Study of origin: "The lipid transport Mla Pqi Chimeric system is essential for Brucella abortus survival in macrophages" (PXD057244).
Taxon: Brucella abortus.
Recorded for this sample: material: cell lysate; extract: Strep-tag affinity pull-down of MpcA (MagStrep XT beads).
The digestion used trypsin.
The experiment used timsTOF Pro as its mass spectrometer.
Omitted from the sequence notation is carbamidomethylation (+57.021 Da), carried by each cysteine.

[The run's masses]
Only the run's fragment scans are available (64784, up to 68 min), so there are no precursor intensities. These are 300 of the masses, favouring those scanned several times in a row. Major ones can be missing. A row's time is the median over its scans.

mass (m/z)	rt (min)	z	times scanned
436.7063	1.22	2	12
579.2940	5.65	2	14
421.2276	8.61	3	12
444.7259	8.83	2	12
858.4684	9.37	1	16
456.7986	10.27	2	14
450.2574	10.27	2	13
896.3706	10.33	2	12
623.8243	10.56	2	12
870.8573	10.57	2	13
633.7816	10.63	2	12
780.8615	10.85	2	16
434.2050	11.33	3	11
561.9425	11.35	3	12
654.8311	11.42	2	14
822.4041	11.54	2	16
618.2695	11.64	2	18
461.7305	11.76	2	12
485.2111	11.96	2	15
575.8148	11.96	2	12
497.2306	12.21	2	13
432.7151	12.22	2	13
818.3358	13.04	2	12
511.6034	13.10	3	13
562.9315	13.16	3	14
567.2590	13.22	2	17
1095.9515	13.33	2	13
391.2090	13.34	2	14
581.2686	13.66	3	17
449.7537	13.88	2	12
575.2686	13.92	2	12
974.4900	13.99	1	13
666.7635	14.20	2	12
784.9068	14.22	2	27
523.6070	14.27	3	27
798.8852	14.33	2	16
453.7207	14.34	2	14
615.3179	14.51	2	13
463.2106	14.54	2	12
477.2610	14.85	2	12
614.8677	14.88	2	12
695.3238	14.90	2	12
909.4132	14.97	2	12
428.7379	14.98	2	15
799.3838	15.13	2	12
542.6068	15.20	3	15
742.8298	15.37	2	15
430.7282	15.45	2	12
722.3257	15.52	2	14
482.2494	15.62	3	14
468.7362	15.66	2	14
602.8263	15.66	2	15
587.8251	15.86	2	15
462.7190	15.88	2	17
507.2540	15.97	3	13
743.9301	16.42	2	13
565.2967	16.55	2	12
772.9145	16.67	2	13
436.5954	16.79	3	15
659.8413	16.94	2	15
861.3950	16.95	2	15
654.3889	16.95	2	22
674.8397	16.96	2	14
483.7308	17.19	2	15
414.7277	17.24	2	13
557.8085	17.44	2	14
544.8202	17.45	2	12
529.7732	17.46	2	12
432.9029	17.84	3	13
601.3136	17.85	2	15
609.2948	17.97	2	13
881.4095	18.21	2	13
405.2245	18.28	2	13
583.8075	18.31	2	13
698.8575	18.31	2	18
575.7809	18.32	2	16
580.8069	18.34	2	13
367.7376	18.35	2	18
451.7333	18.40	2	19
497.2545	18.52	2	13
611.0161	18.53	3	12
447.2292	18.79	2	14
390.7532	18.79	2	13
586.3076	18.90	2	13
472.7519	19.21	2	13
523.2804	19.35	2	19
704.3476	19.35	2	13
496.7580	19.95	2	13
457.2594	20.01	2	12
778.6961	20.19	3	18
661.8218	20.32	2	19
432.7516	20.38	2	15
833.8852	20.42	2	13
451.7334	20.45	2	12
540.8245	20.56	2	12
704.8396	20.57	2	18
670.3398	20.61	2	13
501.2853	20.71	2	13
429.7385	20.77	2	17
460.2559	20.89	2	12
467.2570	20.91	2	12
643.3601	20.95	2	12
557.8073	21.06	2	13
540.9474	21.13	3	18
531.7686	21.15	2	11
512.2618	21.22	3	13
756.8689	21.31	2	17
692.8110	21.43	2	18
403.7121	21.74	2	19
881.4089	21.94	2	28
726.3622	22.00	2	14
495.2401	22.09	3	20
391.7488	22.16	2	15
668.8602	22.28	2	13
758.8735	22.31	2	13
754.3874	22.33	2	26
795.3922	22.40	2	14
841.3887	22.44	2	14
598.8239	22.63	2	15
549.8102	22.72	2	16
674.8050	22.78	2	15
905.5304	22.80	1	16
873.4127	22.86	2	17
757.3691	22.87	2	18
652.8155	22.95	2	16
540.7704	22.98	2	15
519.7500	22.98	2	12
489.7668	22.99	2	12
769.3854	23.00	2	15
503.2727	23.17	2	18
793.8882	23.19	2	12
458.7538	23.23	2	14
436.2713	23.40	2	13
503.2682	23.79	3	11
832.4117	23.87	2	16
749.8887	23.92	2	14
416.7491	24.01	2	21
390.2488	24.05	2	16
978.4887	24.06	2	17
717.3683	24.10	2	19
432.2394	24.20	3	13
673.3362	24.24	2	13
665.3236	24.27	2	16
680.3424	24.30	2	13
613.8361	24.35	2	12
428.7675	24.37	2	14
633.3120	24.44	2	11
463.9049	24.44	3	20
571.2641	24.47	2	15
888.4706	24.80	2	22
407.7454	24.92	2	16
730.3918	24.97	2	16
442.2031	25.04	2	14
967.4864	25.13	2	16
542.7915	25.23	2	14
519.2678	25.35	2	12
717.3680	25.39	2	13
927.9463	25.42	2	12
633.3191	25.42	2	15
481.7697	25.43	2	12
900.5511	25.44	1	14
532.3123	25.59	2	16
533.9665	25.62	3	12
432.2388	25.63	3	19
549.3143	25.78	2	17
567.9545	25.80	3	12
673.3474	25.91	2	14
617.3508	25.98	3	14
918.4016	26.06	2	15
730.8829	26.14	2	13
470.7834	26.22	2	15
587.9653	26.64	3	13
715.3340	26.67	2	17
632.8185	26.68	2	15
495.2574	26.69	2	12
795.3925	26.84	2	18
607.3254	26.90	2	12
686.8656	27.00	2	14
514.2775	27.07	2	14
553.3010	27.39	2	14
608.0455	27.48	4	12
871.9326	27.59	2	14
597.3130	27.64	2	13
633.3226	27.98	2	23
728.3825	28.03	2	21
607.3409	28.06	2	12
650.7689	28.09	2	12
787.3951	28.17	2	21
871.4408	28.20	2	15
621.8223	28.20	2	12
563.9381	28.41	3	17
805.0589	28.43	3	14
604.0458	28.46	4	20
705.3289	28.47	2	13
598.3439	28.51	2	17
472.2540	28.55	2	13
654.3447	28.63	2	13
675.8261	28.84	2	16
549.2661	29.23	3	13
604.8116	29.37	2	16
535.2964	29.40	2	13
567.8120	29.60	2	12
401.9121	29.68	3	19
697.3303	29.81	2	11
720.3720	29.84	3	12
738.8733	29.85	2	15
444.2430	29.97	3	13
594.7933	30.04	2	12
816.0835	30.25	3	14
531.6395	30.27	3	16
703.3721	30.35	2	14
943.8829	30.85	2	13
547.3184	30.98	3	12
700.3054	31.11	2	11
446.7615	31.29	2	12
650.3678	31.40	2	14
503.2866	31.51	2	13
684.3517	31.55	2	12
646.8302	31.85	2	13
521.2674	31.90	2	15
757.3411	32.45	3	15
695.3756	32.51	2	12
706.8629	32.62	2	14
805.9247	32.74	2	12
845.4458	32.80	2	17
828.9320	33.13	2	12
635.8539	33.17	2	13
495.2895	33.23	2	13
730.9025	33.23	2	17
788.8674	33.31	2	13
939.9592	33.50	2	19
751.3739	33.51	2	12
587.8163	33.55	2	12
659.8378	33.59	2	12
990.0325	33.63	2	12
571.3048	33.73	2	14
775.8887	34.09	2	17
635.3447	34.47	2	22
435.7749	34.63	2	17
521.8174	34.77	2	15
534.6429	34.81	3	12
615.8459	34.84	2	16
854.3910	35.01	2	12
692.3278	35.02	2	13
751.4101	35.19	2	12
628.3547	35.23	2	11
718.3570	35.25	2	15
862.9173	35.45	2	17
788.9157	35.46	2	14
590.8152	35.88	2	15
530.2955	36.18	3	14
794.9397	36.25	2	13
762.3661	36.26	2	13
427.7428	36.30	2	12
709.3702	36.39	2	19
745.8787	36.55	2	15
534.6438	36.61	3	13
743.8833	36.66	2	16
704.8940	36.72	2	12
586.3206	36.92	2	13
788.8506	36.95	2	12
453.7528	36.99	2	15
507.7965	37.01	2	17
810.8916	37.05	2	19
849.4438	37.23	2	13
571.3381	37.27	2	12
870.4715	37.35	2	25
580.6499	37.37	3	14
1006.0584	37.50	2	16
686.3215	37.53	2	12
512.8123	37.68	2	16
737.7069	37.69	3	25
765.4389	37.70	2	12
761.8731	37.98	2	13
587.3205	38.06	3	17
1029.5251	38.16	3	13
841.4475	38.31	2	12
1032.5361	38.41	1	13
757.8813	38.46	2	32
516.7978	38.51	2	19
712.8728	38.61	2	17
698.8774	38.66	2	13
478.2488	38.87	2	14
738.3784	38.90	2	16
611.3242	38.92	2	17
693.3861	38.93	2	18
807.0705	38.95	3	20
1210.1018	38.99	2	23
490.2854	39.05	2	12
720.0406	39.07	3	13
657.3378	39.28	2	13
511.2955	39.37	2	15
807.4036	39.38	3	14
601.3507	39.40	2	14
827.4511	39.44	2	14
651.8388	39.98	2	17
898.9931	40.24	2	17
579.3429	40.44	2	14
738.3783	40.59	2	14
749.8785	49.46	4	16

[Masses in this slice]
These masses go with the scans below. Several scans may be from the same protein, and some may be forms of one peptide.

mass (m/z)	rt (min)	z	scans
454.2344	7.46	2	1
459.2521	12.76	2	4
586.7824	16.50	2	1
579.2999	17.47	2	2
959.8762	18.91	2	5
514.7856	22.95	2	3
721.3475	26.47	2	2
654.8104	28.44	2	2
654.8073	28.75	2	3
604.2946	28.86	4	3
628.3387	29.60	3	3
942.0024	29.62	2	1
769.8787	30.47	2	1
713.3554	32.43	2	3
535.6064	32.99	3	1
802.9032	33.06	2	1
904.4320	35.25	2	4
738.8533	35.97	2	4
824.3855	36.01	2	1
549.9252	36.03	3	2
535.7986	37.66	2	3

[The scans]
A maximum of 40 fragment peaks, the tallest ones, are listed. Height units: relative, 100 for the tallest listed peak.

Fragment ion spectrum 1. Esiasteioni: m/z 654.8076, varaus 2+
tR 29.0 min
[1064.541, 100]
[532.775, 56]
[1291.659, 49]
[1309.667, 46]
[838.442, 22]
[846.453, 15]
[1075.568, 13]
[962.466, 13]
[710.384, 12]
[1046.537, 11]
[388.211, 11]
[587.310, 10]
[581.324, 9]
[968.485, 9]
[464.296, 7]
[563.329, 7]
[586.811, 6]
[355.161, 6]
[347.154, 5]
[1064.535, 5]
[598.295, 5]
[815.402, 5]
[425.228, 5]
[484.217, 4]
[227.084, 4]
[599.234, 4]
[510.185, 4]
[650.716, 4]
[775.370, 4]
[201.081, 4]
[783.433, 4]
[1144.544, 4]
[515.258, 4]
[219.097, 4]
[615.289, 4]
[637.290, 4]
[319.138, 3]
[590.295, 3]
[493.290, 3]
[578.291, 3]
Fragment assignments:
ion	m/z
y2+ +AE	219.097
y4+ +GA	347.154
y5+ +H	484.217
y7+ +IL	710.384
y9+ +GA	838.442
y11+ +PE	1064.535
y11++	532.775
y12++ +D	590.295
b6+	599.234
b9+ +ILH	962.466
y11-H2O+	1046.537
b5-H2O+	510.185
PEGA internal	355.161
Peptide: EDPEGAILHGAAE
P(correct): 99%
Source protein: PRC-barrel domain-containing protein (BruAb1_1649, Q57BL5)

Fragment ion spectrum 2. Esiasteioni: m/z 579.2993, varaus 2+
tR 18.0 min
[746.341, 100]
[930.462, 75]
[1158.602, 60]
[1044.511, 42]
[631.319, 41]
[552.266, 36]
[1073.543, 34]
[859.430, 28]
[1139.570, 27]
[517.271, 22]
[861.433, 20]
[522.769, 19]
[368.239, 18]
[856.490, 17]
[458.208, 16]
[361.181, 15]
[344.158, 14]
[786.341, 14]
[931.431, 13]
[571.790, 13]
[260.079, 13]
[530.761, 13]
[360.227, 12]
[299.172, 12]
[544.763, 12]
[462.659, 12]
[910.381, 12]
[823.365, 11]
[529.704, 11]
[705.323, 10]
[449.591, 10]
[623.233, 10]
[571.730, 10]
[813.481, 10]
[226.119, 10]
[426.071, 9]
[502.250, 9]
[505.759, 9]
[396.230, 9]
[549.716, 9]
Fragment assignments:
ion	m/z
y3+ +GER	361.181
y5+ +GV	517.271
y6+ +N	631.319
y7+ +D	746.341
y8+ +I	859.430
y9+ +A	930.462
y10+ +N	1044.511
b3+ +INA	299.172
y3-NH3+	344.158
Peptide: INAIDNGVGER
P(correct): 99%
Source protein: Release factor glutamine methyltransferase (hemK, Q57B23)

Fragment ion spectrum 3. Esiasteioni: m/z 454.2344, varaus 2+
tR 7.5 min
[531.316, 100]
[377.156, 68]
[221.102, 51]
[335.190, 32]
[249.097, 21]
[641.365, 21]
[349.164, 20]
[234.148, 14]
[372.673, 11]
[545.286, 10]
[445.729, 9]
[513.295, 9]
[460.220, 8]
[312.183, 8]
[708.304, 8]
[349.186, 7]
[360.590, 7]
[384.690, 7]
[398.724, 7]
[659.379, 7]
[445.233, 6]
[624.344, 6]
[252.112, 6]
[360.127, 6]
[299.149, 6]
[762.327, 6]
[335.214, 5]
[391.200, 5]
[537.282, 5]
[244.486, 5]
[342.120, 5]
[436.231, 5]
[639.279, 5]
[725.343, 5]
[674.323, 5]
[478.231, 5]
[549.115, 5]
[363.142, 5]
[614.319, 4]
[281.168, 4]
Fragment assignments:
ion	m/z
y2+ +SK	234.148
y3+ +T	335.190
y5+ +PV	531.316
y6+ +Q	659.379
y7++ +H	398.724
b2+ +[-17.0265]-QH	249.097
b3+ +Q	377.156
b6+ +PVT	674.323
y5-H2O+	513.295
y6-H2O+	641.365
b3-NH3+	360.127
b7-NH3++	372.673
a2+	221.102
a3+	349.164
prec-H2O++	445.233
prec-NH3++	445.729
Peptide: [-17.0265]-QHQPVTSK
P(correct): 99%
Source protein: PRC-barrel domain-containing protein (BruAb1_1649, Q57BL5)

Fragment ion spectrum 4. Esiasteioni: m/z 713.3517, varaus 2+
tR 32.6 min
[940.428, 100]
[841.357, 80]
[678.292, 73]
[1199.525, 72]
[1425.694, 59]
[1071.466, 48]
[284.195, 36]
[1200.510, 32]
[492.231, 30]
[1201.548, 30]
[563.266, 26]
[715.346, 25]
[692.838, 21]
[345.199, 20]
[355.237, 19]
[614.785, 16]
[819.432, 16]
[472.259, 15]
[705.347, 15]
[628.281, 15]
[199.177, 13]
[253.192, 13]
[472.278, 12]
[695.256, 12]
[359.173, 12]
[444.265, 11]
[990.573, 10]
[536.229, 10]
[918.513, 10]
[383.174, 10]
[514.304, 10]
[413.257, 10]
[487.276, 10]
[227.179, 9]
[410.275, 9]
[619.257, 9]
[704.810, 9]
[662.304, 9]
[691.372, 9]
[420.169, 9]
Fragment assignments:
ion	m/z
y4+	492.231
y5+ +A	563.266
y6+ +D	678.292
y7+ +Y	841.357
y8+ +V	940.428
y9+ +M	1071.466
y9++	536.229
y11+ +GA	1199.525
b2+ +LI	227.179
b3+ +G	284.195
b4+ +A	355.237
a2+	199.177
prec+	1425.694
GAMV internal	359.173
Peptide: LIGAMVYDADETK
P(correct): 99%
Source protein: PRC-barrel domain-containing protein (BruAb1_1649, Q57BL5)

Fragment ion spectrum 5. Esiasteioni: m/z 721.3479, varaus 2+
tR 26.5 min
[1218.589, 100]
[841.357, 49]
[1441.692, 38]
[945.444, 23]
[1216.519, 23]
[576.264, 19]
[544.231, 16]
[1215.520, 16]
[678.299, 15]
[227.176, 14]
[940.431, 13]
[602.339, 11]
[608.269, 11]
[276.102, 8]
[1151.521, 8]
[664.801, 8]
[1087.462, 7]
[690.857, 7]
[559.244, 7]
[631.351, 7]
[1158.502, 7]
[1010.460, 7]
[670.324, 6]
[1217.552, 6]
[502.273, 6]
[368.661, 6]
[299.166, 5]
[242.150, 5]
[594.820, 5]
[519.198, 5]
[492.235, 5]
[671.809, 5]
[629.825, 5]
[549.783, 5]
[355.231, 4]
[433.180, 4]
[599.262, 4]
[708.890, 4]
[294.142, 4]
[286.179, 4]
Compared with scan 4, the neutral mass is about 15.99 Da heavier. Recurring here: that scan's b2+, b4+, y4+, y6+, y7+ and y8+. Shifted by that mass, divided by the ion's charge: that scan's y9+ to 1087.462, y9++ to 544.231, y11+ to 1215.520.
Fragment assignments:
ion	m/z
y4+	492.235
y6+ +DA	678.299
y7+ +Y	841.357
y8+ +V	940.431
y9+ +M[+15.9949]	1087.462
y9++	544.231
y10+ +A	1158.502
y11+ +G	1215.520
y11++	608.269
y12++ +I	664.801
b2+ +LI	227.176
b4+ +GA	355.231
b5+ +M[+15.9949]	502.273
y11-CH4SO+	1151.521
y11-CH4SO++	576.264
y11-H2O++	599.262
prec+	1441.692
IGA internal	242.150
GAM[+15.9949] internal	276.102
y11+ iso1	1216.519
Peptide: LIGAM[+15.9949]VYDADETK
P(correct): 99%
Source protein: PRC-barrel domain-containing protein (BruAb1_1649, Q57BL5)

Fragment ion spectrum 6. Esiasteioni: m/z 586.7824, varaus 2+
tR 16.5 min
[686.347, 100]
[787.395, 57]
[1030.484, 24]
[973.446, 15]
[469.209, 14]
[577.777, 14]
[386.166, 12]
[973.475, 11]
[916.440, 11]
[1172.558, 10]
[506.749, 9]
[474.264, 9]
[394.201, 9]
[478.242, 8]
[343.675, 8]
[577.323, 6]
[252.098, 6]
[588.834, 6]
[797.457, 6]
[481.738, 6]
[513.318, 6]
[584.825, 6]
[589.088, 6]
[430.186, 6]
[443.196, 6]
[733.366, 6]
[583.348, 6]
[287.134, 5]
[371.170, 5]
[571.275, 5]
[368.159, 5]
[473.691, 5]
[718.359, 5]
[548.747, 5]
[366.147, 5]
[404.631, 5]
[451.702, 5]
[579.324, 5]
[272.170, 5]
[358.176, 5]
Fragment assignments:
ion	m/z
y4+	474.264
y6+ +PD	686.347
y6++	343.675
y7+ +T	787.395
y7++	394.201
y8+ +E	916.440
y9+ +G	973.446
y10+ +G	1030.484
b5+	386.166
y5-H2O+	571.275
b5-H2O+	368.159
b6-H2O+	469.209
prec-H2O++	577.777
prec+	1172.558
Peptide: AAGGETPDLDAR
P(correct): 99%
Source protein: Release factor glutamine methyltransferase (hemK, Q57B23)

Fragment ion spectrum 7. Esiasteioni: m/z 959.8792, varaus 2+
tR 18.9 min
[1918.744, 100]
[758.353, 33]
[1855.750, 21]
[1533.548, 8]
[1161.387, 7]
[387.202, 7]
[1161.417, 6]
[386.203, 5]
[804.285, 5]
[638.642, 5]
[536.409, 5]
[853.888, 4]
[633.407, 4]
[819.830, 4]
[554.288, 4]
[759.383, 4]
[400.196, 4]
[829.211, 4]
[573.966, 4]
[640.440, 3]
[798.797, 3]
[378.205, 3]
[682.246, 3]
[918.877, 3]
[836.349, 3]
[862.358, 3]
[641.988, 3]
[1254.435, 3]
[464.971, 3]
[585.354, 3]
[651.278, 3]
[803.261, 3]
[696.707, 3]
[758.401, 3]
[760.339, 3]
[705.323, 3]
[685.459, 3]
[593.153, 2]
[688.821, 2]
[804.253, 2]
Fragment assignments: -
Peptide: no confident match

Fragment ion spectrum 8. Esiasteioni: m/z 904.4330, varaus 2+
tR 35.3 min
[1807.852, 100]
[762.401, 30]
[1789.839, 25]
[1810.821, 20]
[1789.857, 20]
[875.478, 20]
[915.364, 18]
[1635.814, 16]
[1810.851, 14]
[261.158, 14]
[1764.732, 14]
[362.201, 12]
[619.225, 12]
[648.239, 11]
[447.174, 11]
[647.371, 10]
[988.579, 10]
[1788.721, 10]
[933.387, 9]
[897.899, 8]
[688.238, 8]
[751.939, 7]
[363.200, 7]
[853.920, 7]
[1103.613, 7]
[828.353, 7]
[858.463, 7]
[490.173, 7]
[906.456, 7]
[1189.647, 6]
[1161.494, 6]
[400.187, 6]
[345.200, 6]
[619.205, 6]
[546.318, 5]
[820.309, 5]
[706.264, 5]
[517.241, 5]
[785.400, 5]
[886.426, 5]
Fragment assignments: -
Peptide: unassigned
A peptide near this m/z would explain some peaks: GDTNTESNLIDTAITNK, charge 2, m/z 903.94; its peaks: y2+ 261.158, y3+ 362.201, y6+ 647.371, y7+ 762.401, y8+ 875.478, y11+ 1189.647

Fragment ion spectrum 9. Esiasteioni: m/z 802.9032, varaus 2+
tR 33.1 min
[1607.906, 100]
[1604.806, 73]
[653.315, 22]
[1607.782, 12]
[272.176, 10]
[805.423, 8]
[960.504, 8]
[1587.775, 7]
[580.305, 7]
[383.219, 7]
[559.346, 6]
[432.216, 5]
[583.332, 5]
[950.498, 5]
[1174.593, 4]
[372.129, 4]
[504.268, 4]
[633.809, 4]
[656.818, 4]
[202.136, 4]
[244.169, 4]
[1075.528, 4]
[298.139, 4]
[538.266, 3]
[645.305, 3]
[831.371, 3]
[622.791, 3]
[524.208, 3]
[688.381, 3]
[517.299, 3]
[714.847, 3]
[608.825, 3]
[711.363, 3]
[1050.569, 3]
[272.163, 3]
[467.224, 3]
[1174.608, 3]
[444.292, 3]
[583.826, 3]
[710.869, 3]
Fragment assignments:
ion	m/z
y4+	517.299
y8+	960.504
y9+ +D	1075.528
y9++	538.266
y10+ +V	1174.593
y11++ +M	653.315
b5+	645.305
b7+ +AD	831.371
b11-NH3++	656.818
a2+	272.176
prec+	1604.806
Peptide: WLMVDADKEQLEK
P(correct): 99%
Source protein: PRC-barrel domain-containing protein (BruAb1_1649, Q57BL5)

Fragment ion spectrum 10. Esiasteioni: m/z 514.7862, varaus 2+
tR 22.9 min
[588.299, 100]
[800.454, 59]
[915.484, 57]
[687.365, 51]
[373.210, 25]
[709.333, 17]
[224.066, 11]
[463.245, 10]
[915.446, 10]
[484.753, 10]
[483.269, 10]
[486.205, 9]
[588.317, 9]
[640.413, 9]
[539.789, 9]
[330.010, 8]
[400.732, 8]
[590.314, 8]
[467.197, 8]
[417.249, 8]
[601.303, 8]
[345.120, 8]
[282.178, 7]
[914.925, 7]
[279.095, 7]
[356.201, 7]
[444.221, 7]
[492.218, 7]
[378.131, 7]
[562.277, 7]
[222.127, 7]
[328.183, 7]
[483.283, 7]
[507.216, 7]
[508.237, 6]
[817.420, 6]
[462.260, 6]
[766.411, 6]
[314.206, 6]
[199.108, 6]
Fragment assignments:
ion	m/z
y3+ +PEK	373.210
y5+ +SQ	588.299
y6+ +V	687.365
y7+ +L	800.454
y7++	400.732
y8+ +D	915.484
a3+	314.206
Peptide: LDLVSQPEK
P(correct): 99%
Source protein: Release factor glutamine methyltransferase (hemK, Q57B23)

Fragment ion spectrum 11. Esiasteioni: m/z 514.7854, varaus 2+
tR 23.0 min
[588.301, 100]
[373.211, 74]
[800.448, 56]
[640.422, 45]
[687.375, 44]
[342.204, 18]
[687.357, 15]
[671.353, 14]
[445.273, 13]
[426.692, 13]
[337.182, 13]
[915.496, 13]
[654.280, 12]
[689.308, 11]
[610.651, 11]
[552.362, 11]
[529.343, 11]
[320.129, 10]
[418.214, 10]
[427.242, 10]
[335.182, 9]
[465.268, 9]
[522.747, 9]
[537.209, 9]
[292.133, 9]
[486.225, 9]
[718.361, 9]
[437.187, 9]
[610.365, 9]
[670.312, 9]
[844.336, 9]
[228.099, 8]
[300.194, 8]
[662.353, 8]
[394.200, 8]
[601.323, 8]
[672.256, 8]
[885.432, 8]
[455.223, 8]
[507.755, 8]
The same precursor as scan 10 and at about the same time. Recurring here: that scan's y3+, y5+, y6+, y7+ and y8+.
Fragment assignments:
ion	m/z
y3+ +PEK	373.211
y5+ +SQ	588.301
y6+ +V	687.375
y7+ +L	800.448
y8+ +D	915.496
b3+ +LDL	342.204
y6-H2O++	335.182
LVS internal	300.194
Peptide: LDLVSQPEK
P(correct): 99%
Source protein: Release factor glutamine methyltransferase (hemK, Q57B23)

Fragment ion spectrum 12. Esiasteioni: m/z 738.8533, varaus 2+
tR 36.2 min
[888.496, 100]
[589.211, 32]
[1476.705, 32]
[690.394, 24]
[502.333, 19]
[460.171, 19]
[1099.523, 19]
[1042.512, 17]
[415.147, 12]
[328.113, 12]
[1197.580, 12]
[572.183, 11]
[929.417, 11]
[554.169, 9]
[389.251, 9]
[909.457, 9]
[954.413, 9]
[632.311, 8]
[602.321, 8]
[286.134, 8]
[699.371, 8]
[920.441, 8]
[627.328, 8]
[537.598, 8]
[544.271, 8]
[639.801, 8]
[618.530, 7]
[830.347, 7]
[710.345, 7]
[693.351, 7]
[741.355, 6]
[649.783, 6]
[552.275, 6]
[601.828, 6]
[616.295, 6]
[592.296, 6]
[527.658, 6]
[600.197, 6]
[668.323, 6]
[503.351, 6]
Fragment assignments: -
Peptide: no reliable match

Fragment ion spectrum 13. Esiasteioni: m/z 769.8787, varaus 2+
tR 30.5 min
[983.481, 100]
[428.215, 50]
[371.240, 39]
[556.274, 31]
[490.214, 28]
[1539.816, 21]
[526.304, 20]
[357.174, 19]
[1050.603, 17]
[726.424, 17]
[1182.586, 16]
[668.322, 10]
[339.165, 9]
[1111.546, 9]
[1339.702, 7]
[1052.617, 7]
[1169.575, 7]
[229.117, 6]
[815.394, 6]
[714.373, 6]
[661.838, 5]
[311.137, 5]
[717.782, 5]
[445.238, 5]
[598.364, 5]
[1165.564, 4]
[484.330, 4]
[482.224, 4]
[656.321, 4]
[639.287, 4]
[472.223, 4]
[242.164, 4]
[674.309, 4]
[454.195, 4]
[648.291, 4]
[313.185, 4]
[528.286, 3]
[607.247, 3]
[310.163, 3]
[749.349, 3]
Fragment assignments:
ion	m/z
y6+	668.322
y7+ +F	815.394
y9+ +PA	983.481
y10+ +Q	1111.546
y11+ +A	1182.586
b2+ +DL	229.117
b3+ +Q	357.174
b4+ +A	428.215
b5+ +Q	556.274
y11-NH3+	1165.564
b3-H2O+	339.165
LQA internal	313.185
Peptide: DLQAQPAFSEAAYK
P(correct): 90%
Source protein: PRC-barrel domain-containing protein (BruAb1_1649, Q57BL5)
Apparently also in the isolation window: LSSSDPNLQNIPVR, charge 2, m/z 770.41; its peaks: y3+ 371.240, b5+ 490.214, y5+ 598.364, y6+ 726.424, y9+ 1050.603, b11+ 1169.575, y12+ 1339.702

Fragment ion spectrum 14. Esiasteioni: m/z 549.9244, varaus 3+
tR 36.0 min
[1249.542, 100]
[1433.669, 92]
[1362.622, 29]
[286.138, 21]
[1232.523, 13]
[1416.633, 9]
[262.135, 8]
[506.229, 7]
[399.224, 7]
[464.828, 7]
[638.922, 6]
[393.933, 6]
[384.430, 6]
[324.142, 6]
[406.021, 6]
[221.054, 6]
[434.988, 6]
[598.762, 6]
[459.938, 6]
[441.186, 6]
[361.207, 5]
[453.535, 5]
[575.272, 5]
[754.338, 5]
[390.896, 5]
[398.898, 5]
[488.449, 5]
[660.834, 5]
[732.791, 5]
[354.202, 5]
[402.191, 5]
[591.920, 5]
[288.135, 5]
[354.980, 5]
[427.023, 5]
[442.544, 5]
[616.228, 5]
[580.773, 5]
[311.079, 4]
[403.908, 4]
Fragment assignments:
ion	m/z
y2+ +DK	262.135
y3+ +V	361.207
y10+	1249.542
y11+ +I	1362.622
y12+ +A	1433.669
b3+ +DVA	286.138
b4+ +I	399.224
y10-NH3+	1232.523
y12-NH3+	1416.633
Peptide: DVAIGCNHFSWVDK
P(correct): 90%
Source protein: PRC-barrel domain-containing protein (BruAb1_1649, Q57BL5)

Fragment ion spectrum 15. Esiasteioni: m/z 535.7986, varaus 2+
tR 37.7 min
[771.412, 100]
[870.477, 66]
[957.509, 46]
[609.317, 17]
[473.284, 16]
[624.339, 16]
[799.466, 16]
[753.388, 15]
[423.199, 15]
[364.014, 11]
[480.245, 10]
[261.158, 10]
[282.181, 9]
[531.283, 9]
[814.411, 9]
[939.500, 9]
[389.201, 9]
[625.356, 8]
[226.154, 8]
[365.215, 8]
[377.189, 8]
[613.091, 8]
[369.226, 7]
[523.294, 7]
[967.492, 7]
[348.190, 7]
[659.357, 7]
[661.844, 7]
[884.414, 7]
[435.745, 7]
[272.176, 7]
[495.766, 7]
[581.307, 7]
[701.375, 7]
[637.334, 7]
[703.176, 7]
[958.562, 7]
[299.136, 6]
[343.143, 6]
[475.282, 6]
Fragment assignments:
ion	m/z
y4+	523.294
y5+ +T	624.339
y6+ +F	771.412
y7+ +V	870.477
y7++	435.745
y8+ +S	957.509
y6-H2O+	753.388
y8-H2O+	939.500
b3-H2O+	282.181
b6-NH3+	659.357
Peptide: LSVFTQFTK
P(correct): 99%
Source protein: PRC-barrel domain-containing protein (BruAb1_1649, Q57BL5)

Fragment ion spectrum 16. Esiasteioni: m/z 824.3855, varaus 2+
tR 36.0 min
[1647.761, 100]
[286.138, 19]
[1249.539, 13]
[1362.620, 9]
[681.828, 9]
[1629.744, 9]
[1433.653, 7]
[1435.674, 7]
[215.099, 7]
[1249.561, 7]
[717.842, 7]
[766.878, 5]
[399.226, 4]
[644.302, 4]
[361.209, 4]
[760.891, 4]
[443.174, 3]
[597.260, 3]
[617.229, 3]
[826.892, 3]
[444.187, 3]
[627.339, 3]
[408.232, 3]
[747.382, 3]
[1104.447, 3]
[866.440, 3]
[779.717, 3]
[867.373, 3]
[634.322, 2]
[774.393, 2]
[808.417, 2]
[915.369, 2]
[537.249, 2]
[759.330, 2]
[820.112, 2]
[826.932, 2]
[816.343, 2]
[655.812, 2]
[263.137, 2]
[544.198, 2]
Same neutral mass as scan 14, at another charge and at about the same time. Shared peaks include scan 14's b3+, b4+, y3+, y10+, y11+ and y12+.
Fragment assignments:
ion	m/z
y3+ +VDK	361.209
y5+ +SW	634.322
y10+	1249.539
y11+ +I	1362.620
y11++	681.828
y12+ +A	1433.653
y13++ +V	766.878
b2+ +DV	215.099
b3+ +A	286.138
b4+ +I	399.226
b8+	867.373
prec+	1647.761
Peptide: DVAIGCNHFSWVDK
P(correct): 99%
Source protein: PRC-barrel domain-containing protein (BruAb1_1649, Q57BL5)

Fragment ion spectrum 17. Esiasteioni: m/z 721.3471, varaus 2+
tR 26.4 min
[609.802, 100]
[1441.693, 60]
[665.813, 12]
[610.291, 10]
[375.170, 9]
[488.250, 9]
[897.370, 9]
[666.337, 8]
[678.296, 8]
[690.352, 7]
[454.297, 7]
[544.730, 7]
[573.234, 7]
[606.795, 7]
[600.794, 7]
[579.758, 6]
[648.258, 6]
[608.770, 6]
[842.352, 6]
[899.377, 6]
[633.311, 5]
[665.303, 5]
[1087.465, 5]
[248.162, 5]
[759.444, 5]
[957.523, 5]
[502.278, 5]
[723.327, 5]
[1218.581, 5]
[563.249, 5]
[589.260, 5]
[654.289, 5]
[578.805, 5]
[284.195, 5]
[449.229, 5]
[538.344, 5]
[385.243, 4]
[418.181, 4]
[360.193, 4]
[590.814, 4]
The same precursor as scan 5 and at about the same time. Shared peaks include scan 5's b5+, y6+ and y9+.
Fragment assignments:
ion	m/z
y2+ +TK	248.162
y6+	678.296
y9+ +M[+15.9949]VY	1087.465
y10++ +A	579.758
b3+ +LIG	284.195
b5+ +AM[+15.9949]	502.278
prec+	1441.693
Peptide: LIGAM[+15.9949]VYDADETK
P(correct): 90%
Source protein: PRC-barrel domain-containing protein (BruAb1_1649, Q57BL5)

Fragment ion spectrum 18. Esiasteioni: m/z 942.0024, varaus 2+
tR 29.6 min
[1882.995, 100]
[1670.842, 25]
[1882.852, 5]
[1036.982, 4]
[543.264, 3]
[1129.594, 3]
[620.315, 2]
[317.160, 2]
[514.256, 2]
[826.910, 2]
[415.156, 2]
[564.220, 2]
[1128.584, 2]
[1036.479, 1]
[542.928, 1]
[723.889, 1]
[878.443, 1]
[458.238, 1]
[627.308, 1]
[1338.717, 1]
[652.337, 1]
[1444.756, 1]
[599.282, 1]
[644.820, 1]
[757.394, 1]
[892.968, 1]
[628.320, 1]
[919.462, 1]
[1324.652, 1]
Fragment assignments:
ion	m/z
y11+	1128.584
y14+ +GMK	1444.756
y16+ +PE	1670.842
b6+	627.308
y16-H2O++	826.910
prec+	1882.995
Peptide: VIPEGMKPIANEGLSAEK
P(correct): 60%
Source protein: PRC-barrel domain-containing protein (BruAb1_1649, Q57BL5), if the peptide is right

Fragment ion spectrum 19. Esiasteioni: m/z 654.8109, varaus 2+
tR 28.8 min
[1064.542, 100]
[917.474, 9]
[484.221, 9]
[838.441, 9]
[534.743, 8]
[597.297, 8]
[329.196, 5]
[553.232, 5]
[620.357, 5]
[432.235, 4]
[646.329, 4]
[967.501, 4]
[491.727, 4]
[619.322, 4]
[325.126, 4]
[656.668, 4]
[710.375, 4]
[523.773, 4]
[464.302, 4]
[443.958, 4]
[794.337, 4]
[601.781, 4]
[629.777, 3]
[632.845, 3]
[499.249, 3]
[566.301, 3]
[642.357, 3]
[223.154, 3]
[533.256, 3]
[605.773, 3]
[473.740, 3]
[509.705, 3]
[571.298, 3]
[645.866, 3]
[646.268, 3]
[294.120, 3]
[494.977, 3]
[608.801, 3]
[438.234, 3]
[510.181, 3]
Same precursor as scan 1 and at about the same time. The peaks in common include scan 1's y5+, y7+, y9+ and y11+.
Fragment assignments:
ion	m/z
y5+	484.221
y6+ +L	597.297
y7+ +I	710.375
y9+ +GA	838.441
y10+ +E	967.501
y11+ +P	1064.542
y11-H2O++	523.773
b5-H2O+	510.181
Peptide: EDPEGAILHGAAE
P(correct): 99%
Source protein: PRC-barrel domain-containing protein (BruAb1_1649, Q57BL5)

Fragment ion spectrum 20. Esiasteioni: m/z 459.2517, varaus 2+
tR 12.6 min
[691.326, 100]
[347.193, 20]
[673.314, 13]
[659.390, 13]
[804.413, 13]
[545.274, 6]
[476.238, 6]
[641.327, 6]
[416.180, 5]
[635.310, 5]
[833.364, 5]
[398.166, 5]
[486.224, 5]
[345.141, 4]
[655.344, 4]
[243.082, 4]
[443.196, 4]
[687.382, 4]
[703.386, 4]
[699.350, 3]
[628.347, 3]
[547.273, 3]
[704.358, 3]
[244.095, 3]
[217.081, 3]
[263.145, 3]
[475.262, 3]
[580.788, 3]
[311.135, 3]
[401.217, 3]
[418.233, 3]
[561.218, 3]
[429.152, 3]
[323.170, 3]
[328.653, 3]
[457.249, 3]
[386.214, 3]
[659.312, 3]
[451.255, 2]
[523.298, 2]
Fragment assignments:
ion	m/z
y3+ +AEK	347.193
y4+ +E	476.238
y5+ +A	547.273
y7+ +GS	691.326
y8+ +I	804.413
y7-H2O+	673.314
GSAE internal	345.141
Peptide: LIGSAEAEK
P(correct): 99%
Source protein: Release factor glutamine methyltransferase (hemK, Q57B23)

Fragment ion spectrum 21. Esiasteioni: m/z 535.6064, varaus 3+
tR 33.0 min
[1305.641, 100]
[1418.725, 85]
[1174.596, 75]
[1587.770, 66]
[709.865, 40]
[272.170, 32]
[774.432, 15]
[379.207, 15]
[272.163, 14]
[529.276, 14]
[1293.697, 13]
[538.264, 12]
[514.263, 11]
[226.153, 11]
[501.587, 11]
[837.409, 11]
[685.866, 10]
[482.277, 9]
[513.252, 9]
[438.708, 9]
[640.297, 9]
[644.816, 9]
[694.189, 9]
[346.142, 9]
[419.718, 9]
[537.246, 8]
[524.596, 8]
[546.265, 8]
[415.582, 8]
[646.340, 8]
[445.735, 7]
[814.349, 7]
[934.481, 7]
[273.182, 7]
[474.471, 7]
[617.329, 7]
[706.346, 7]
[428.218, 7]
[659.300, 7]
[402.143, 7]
Fragment assignments:
ion	m/z
y5+	646.340
y6+ +K	774.432
y9++ +DAD	538.264
y10+ +V	1174.596
y11+ +M	1305.641
y12+ +L	1418.725
y12++	709.865
y6-NH3++	379.207
y11-NH3++	644.816
a2+	272.170
MVD internal	346.142
Peptide: WLMVDADKEQLEK
P(correct): 99%
Source protein: PRC-barrel domain-containing protein (BruAb1_1649, Q57BL5)

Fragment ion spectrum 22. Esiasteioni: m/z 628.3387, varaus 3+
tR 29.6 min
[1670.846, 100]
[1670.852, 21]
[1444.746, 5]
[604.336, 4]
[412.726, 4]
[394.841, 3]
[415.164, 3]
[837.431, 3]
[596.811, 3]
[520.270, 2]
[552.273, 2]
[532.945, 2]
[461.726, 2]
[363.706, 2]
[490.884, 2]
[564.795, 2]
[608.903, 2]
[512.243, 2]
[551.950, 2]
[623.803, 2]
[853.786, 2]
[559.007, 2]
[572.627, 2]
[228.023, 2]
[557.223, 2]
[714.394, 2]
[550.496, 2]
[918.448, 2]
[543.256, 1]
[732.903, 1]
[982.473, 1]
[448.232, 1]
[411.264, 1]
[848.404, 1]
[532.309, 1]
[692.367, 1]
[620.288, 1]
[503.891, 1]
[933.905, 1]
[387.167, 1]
Fragment assignments:
ion	m/z
y6+	604.336
y9+ +ANE	918.448
y11++ +PI	564.795
y14+ +GMK	1444.746
y16+ +PE	1670.846
PEGM internal	415.164
PEGMK internal	543.256
Peptide: VIPEGMKPIANEGLSAEK
P(correct): 90%
Source protein: PRC-barrel domain-containing protein (BruAb1_1649, Q57BL5)

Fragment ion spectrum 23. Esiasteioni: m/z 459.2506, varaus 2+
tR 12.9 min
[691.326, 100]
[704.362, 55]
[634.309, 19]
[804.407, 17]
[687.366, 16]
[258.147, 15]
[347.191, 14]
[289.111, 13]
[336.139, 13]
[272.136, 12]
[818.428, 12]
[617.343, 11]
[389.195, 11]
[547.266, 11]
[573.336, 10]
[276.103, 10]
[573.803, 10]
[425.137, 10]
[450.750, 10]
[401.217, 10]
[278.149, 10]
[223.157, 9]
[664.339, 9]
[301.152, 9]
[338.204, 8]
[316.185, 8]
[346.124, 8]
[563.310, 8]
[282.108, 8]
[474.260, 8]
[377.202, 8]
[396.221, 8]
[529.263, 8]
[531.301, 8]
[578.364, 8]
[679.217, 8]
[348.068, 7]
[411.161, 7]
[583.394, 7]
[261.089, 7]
Same precursor as scan 20 and at about the same time. Shared peaks include that scan's y3+, y5+, y7+ and y8+.
Fragment assignments:
ion	m/z
y3+ +AEK	347.191
y5+ +AE	547.266
y6+ +S	634.309
y7+ +G	691.326
y8+ +I	804.407
y2-H2O+	258.147
y5-H2O+	529.263
Peptide: LIGSAEAEK
P(correct): 99%
Source protein: Release factor glutamine methyltransferase (hemK, Q57B23)

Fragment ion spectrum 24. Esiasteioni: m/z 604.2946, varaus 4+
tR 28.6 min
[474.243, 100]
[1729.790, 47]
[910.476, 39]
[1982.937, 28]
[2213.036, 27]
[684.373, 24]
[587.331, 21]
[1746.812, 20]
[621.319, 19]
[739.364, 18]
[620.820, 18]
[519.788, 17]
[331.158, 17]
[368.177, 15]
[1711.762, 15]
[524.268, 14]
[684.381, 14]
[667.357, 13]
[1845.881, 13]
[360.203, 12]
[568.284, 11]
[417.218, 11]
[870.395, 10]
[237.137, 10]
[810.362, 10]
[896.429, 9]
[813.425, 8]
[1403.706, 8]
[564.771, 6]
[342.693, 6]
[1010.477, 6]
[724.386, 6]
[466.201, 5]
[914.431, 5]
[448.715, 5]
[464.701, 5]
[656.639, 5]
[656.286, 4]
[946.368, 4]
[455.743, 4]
Fragment assignments:
ion	m/z
y4+	360.203
y5+ +G	417.218
y6+ +G	474.243
y7+ +L	587.331
y8+ +P	684.381
y8++	342.693
y9+ +E	813.425
y10+ +P	910.476
y10++	455.743
y11++ +K	519.788
y13++ +SD	620.820
y14+ +Y	1403.706
y18+	1746.812
y19+ +V	1845.881
y20+ +H	1982.937
y22+ +MV	2213.036
b5+	568.284
b6+ +V	667.357
b7+ +G	724.386
b9+ +GD	896.429
b9++	448.715
b10+ +N	1010.477
b16+	1729.790
y19-H2O++	914.431
b16-H2O+	1711.762
VH internal	237.137
MVH internal	368.177
y13++ iso1	621.319
Peptide: SLMVHVGGDNYSDKPEPLGGGGAR via the M+1 peak
P(correct): 90%
Source protein: Superoxide dismutase [Cu-Zn] (sodC, P15453)

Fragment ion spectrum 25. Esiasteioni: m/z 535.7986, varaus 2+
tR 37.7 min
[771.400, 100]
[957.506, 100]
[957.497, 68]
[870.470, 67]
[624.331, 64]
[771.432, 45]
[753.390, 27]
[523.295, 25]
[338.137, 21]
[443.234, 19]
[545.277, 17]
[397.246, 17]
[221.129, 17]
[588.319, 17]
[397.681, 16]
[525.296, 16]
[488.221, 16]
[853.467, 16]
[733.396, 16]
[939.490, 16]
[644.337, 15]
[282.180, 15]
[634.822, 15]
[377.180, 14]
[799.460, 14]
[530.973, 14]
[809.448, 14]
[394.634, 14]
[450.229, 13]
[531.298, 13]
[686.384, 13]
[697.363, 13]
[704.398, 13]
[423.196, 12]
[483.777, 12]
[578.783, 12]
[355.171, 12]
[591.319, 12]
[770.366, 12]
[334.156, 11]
Same precursor as scan 15 and at about the same time. Recurring here: that scan's y4+, y5+, y6+, y7+ and y8+.
Fragment assignments:
ion	m/z
y4+	523.295
y5+ +T	624.331
y6+ +F	771.400
y7+ +V	870.470
y8+ +S	957.506
y6-H2O+	753.390
y8-H2O+	939.490
b3-H2O+	282.180
FTQ internal	377.180
Peptide: LSVFTQFTK
P(correct): 99%
Source protein: PRC-barrel domain-containing protein (BruAb1_1649, Q57BL5)

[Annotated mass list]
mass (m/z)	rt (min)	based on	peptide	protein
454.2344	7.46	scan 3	[-17.0265]-QHQPVTSK	PRC-barrel domain-containing protein (Q57BL5)
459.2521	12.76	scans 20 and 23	LIGSAEAEK	hemK
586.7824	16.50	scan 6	AAGGETPDLDAR	hemK
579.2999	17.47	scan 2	INAIDNGVGER	hemK
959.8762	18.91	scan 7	not assigned	-
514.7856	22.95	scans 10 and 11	LDLVSQPEK	hemK
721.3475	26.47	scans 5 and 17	LIGAM[+15.9949]VYDADETK	PRC-barrel domain-containing protein (Q57BL5)
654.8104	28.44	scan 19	EDPEGAILHGAAE	PRC-barrel domain-containing protein (Q57BL5)
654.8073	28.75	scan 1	EDPEGAILHGAAE	PRC-barrel domain-containing protein (Q57BL5)
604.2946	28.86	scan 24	SLMVHVGGDNYSDKPEPLGGGGAR via the M+1 peak	sodC
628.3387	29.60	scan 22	VIPEGMKPIANEGLSAEK	PRC-barrel domain-containing protein (Q57BL5)
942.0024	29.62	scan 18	VIPEGMKPIANEGLSAEK (uncertain)	PRC-barrel domain-containing protein (Q57BL5), if the peptide is right
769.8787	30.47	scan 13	DLQAQPAFSEAAYK	PRC-barrel domain-containing protein (Q57BL5)
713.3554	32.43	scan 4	LIGAMVYDADETK	PRC-barrel domain-containing protein (Q57BL5)
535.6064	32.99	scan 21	WLMVDADKEQLEK	PRC-barrel domain-containing protein (Q57BL5)
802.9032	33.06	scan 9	WLMVDADKEQLEK	PRC-barrel domain-containing protein (Q57BL5)
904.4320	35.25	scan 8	not assigned	-
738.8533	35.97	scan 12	not assigned	-
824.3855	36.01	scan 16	DVAIGCNHFSWVDK	PRC-barrel domain-containing protein (Q57BL5)
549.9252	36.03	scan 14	DVAIGCNHFSWVDK	PRC-barrel domain-containing protein (Q57BL5)
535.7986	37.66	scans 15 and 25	LSVFTQFTK	PRC-barrel domain-containing protein (Q57BL5)

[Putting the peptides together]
- Scans 1, 3, 4, 5, 9, 13, 14, 15, 16, 17, 19, 21, 22 and 25: 8 peptides of PRC-barrel domain-containing protein (BruAb1_1649, Q57BL5). These scans cover residues 32-39, 102-115, 121-133, 164-194, 244-252 and 254-280 of its 280 residues. Scan 18 may belong here too.
- Scans 2, 6, 10, 11, 20 and 23: 4 peptides of Release factor glutamine methyltransferase (hemK, Q57B23). These scans cover residues 17-28, 40-57 and 159-169 of its 290 residues.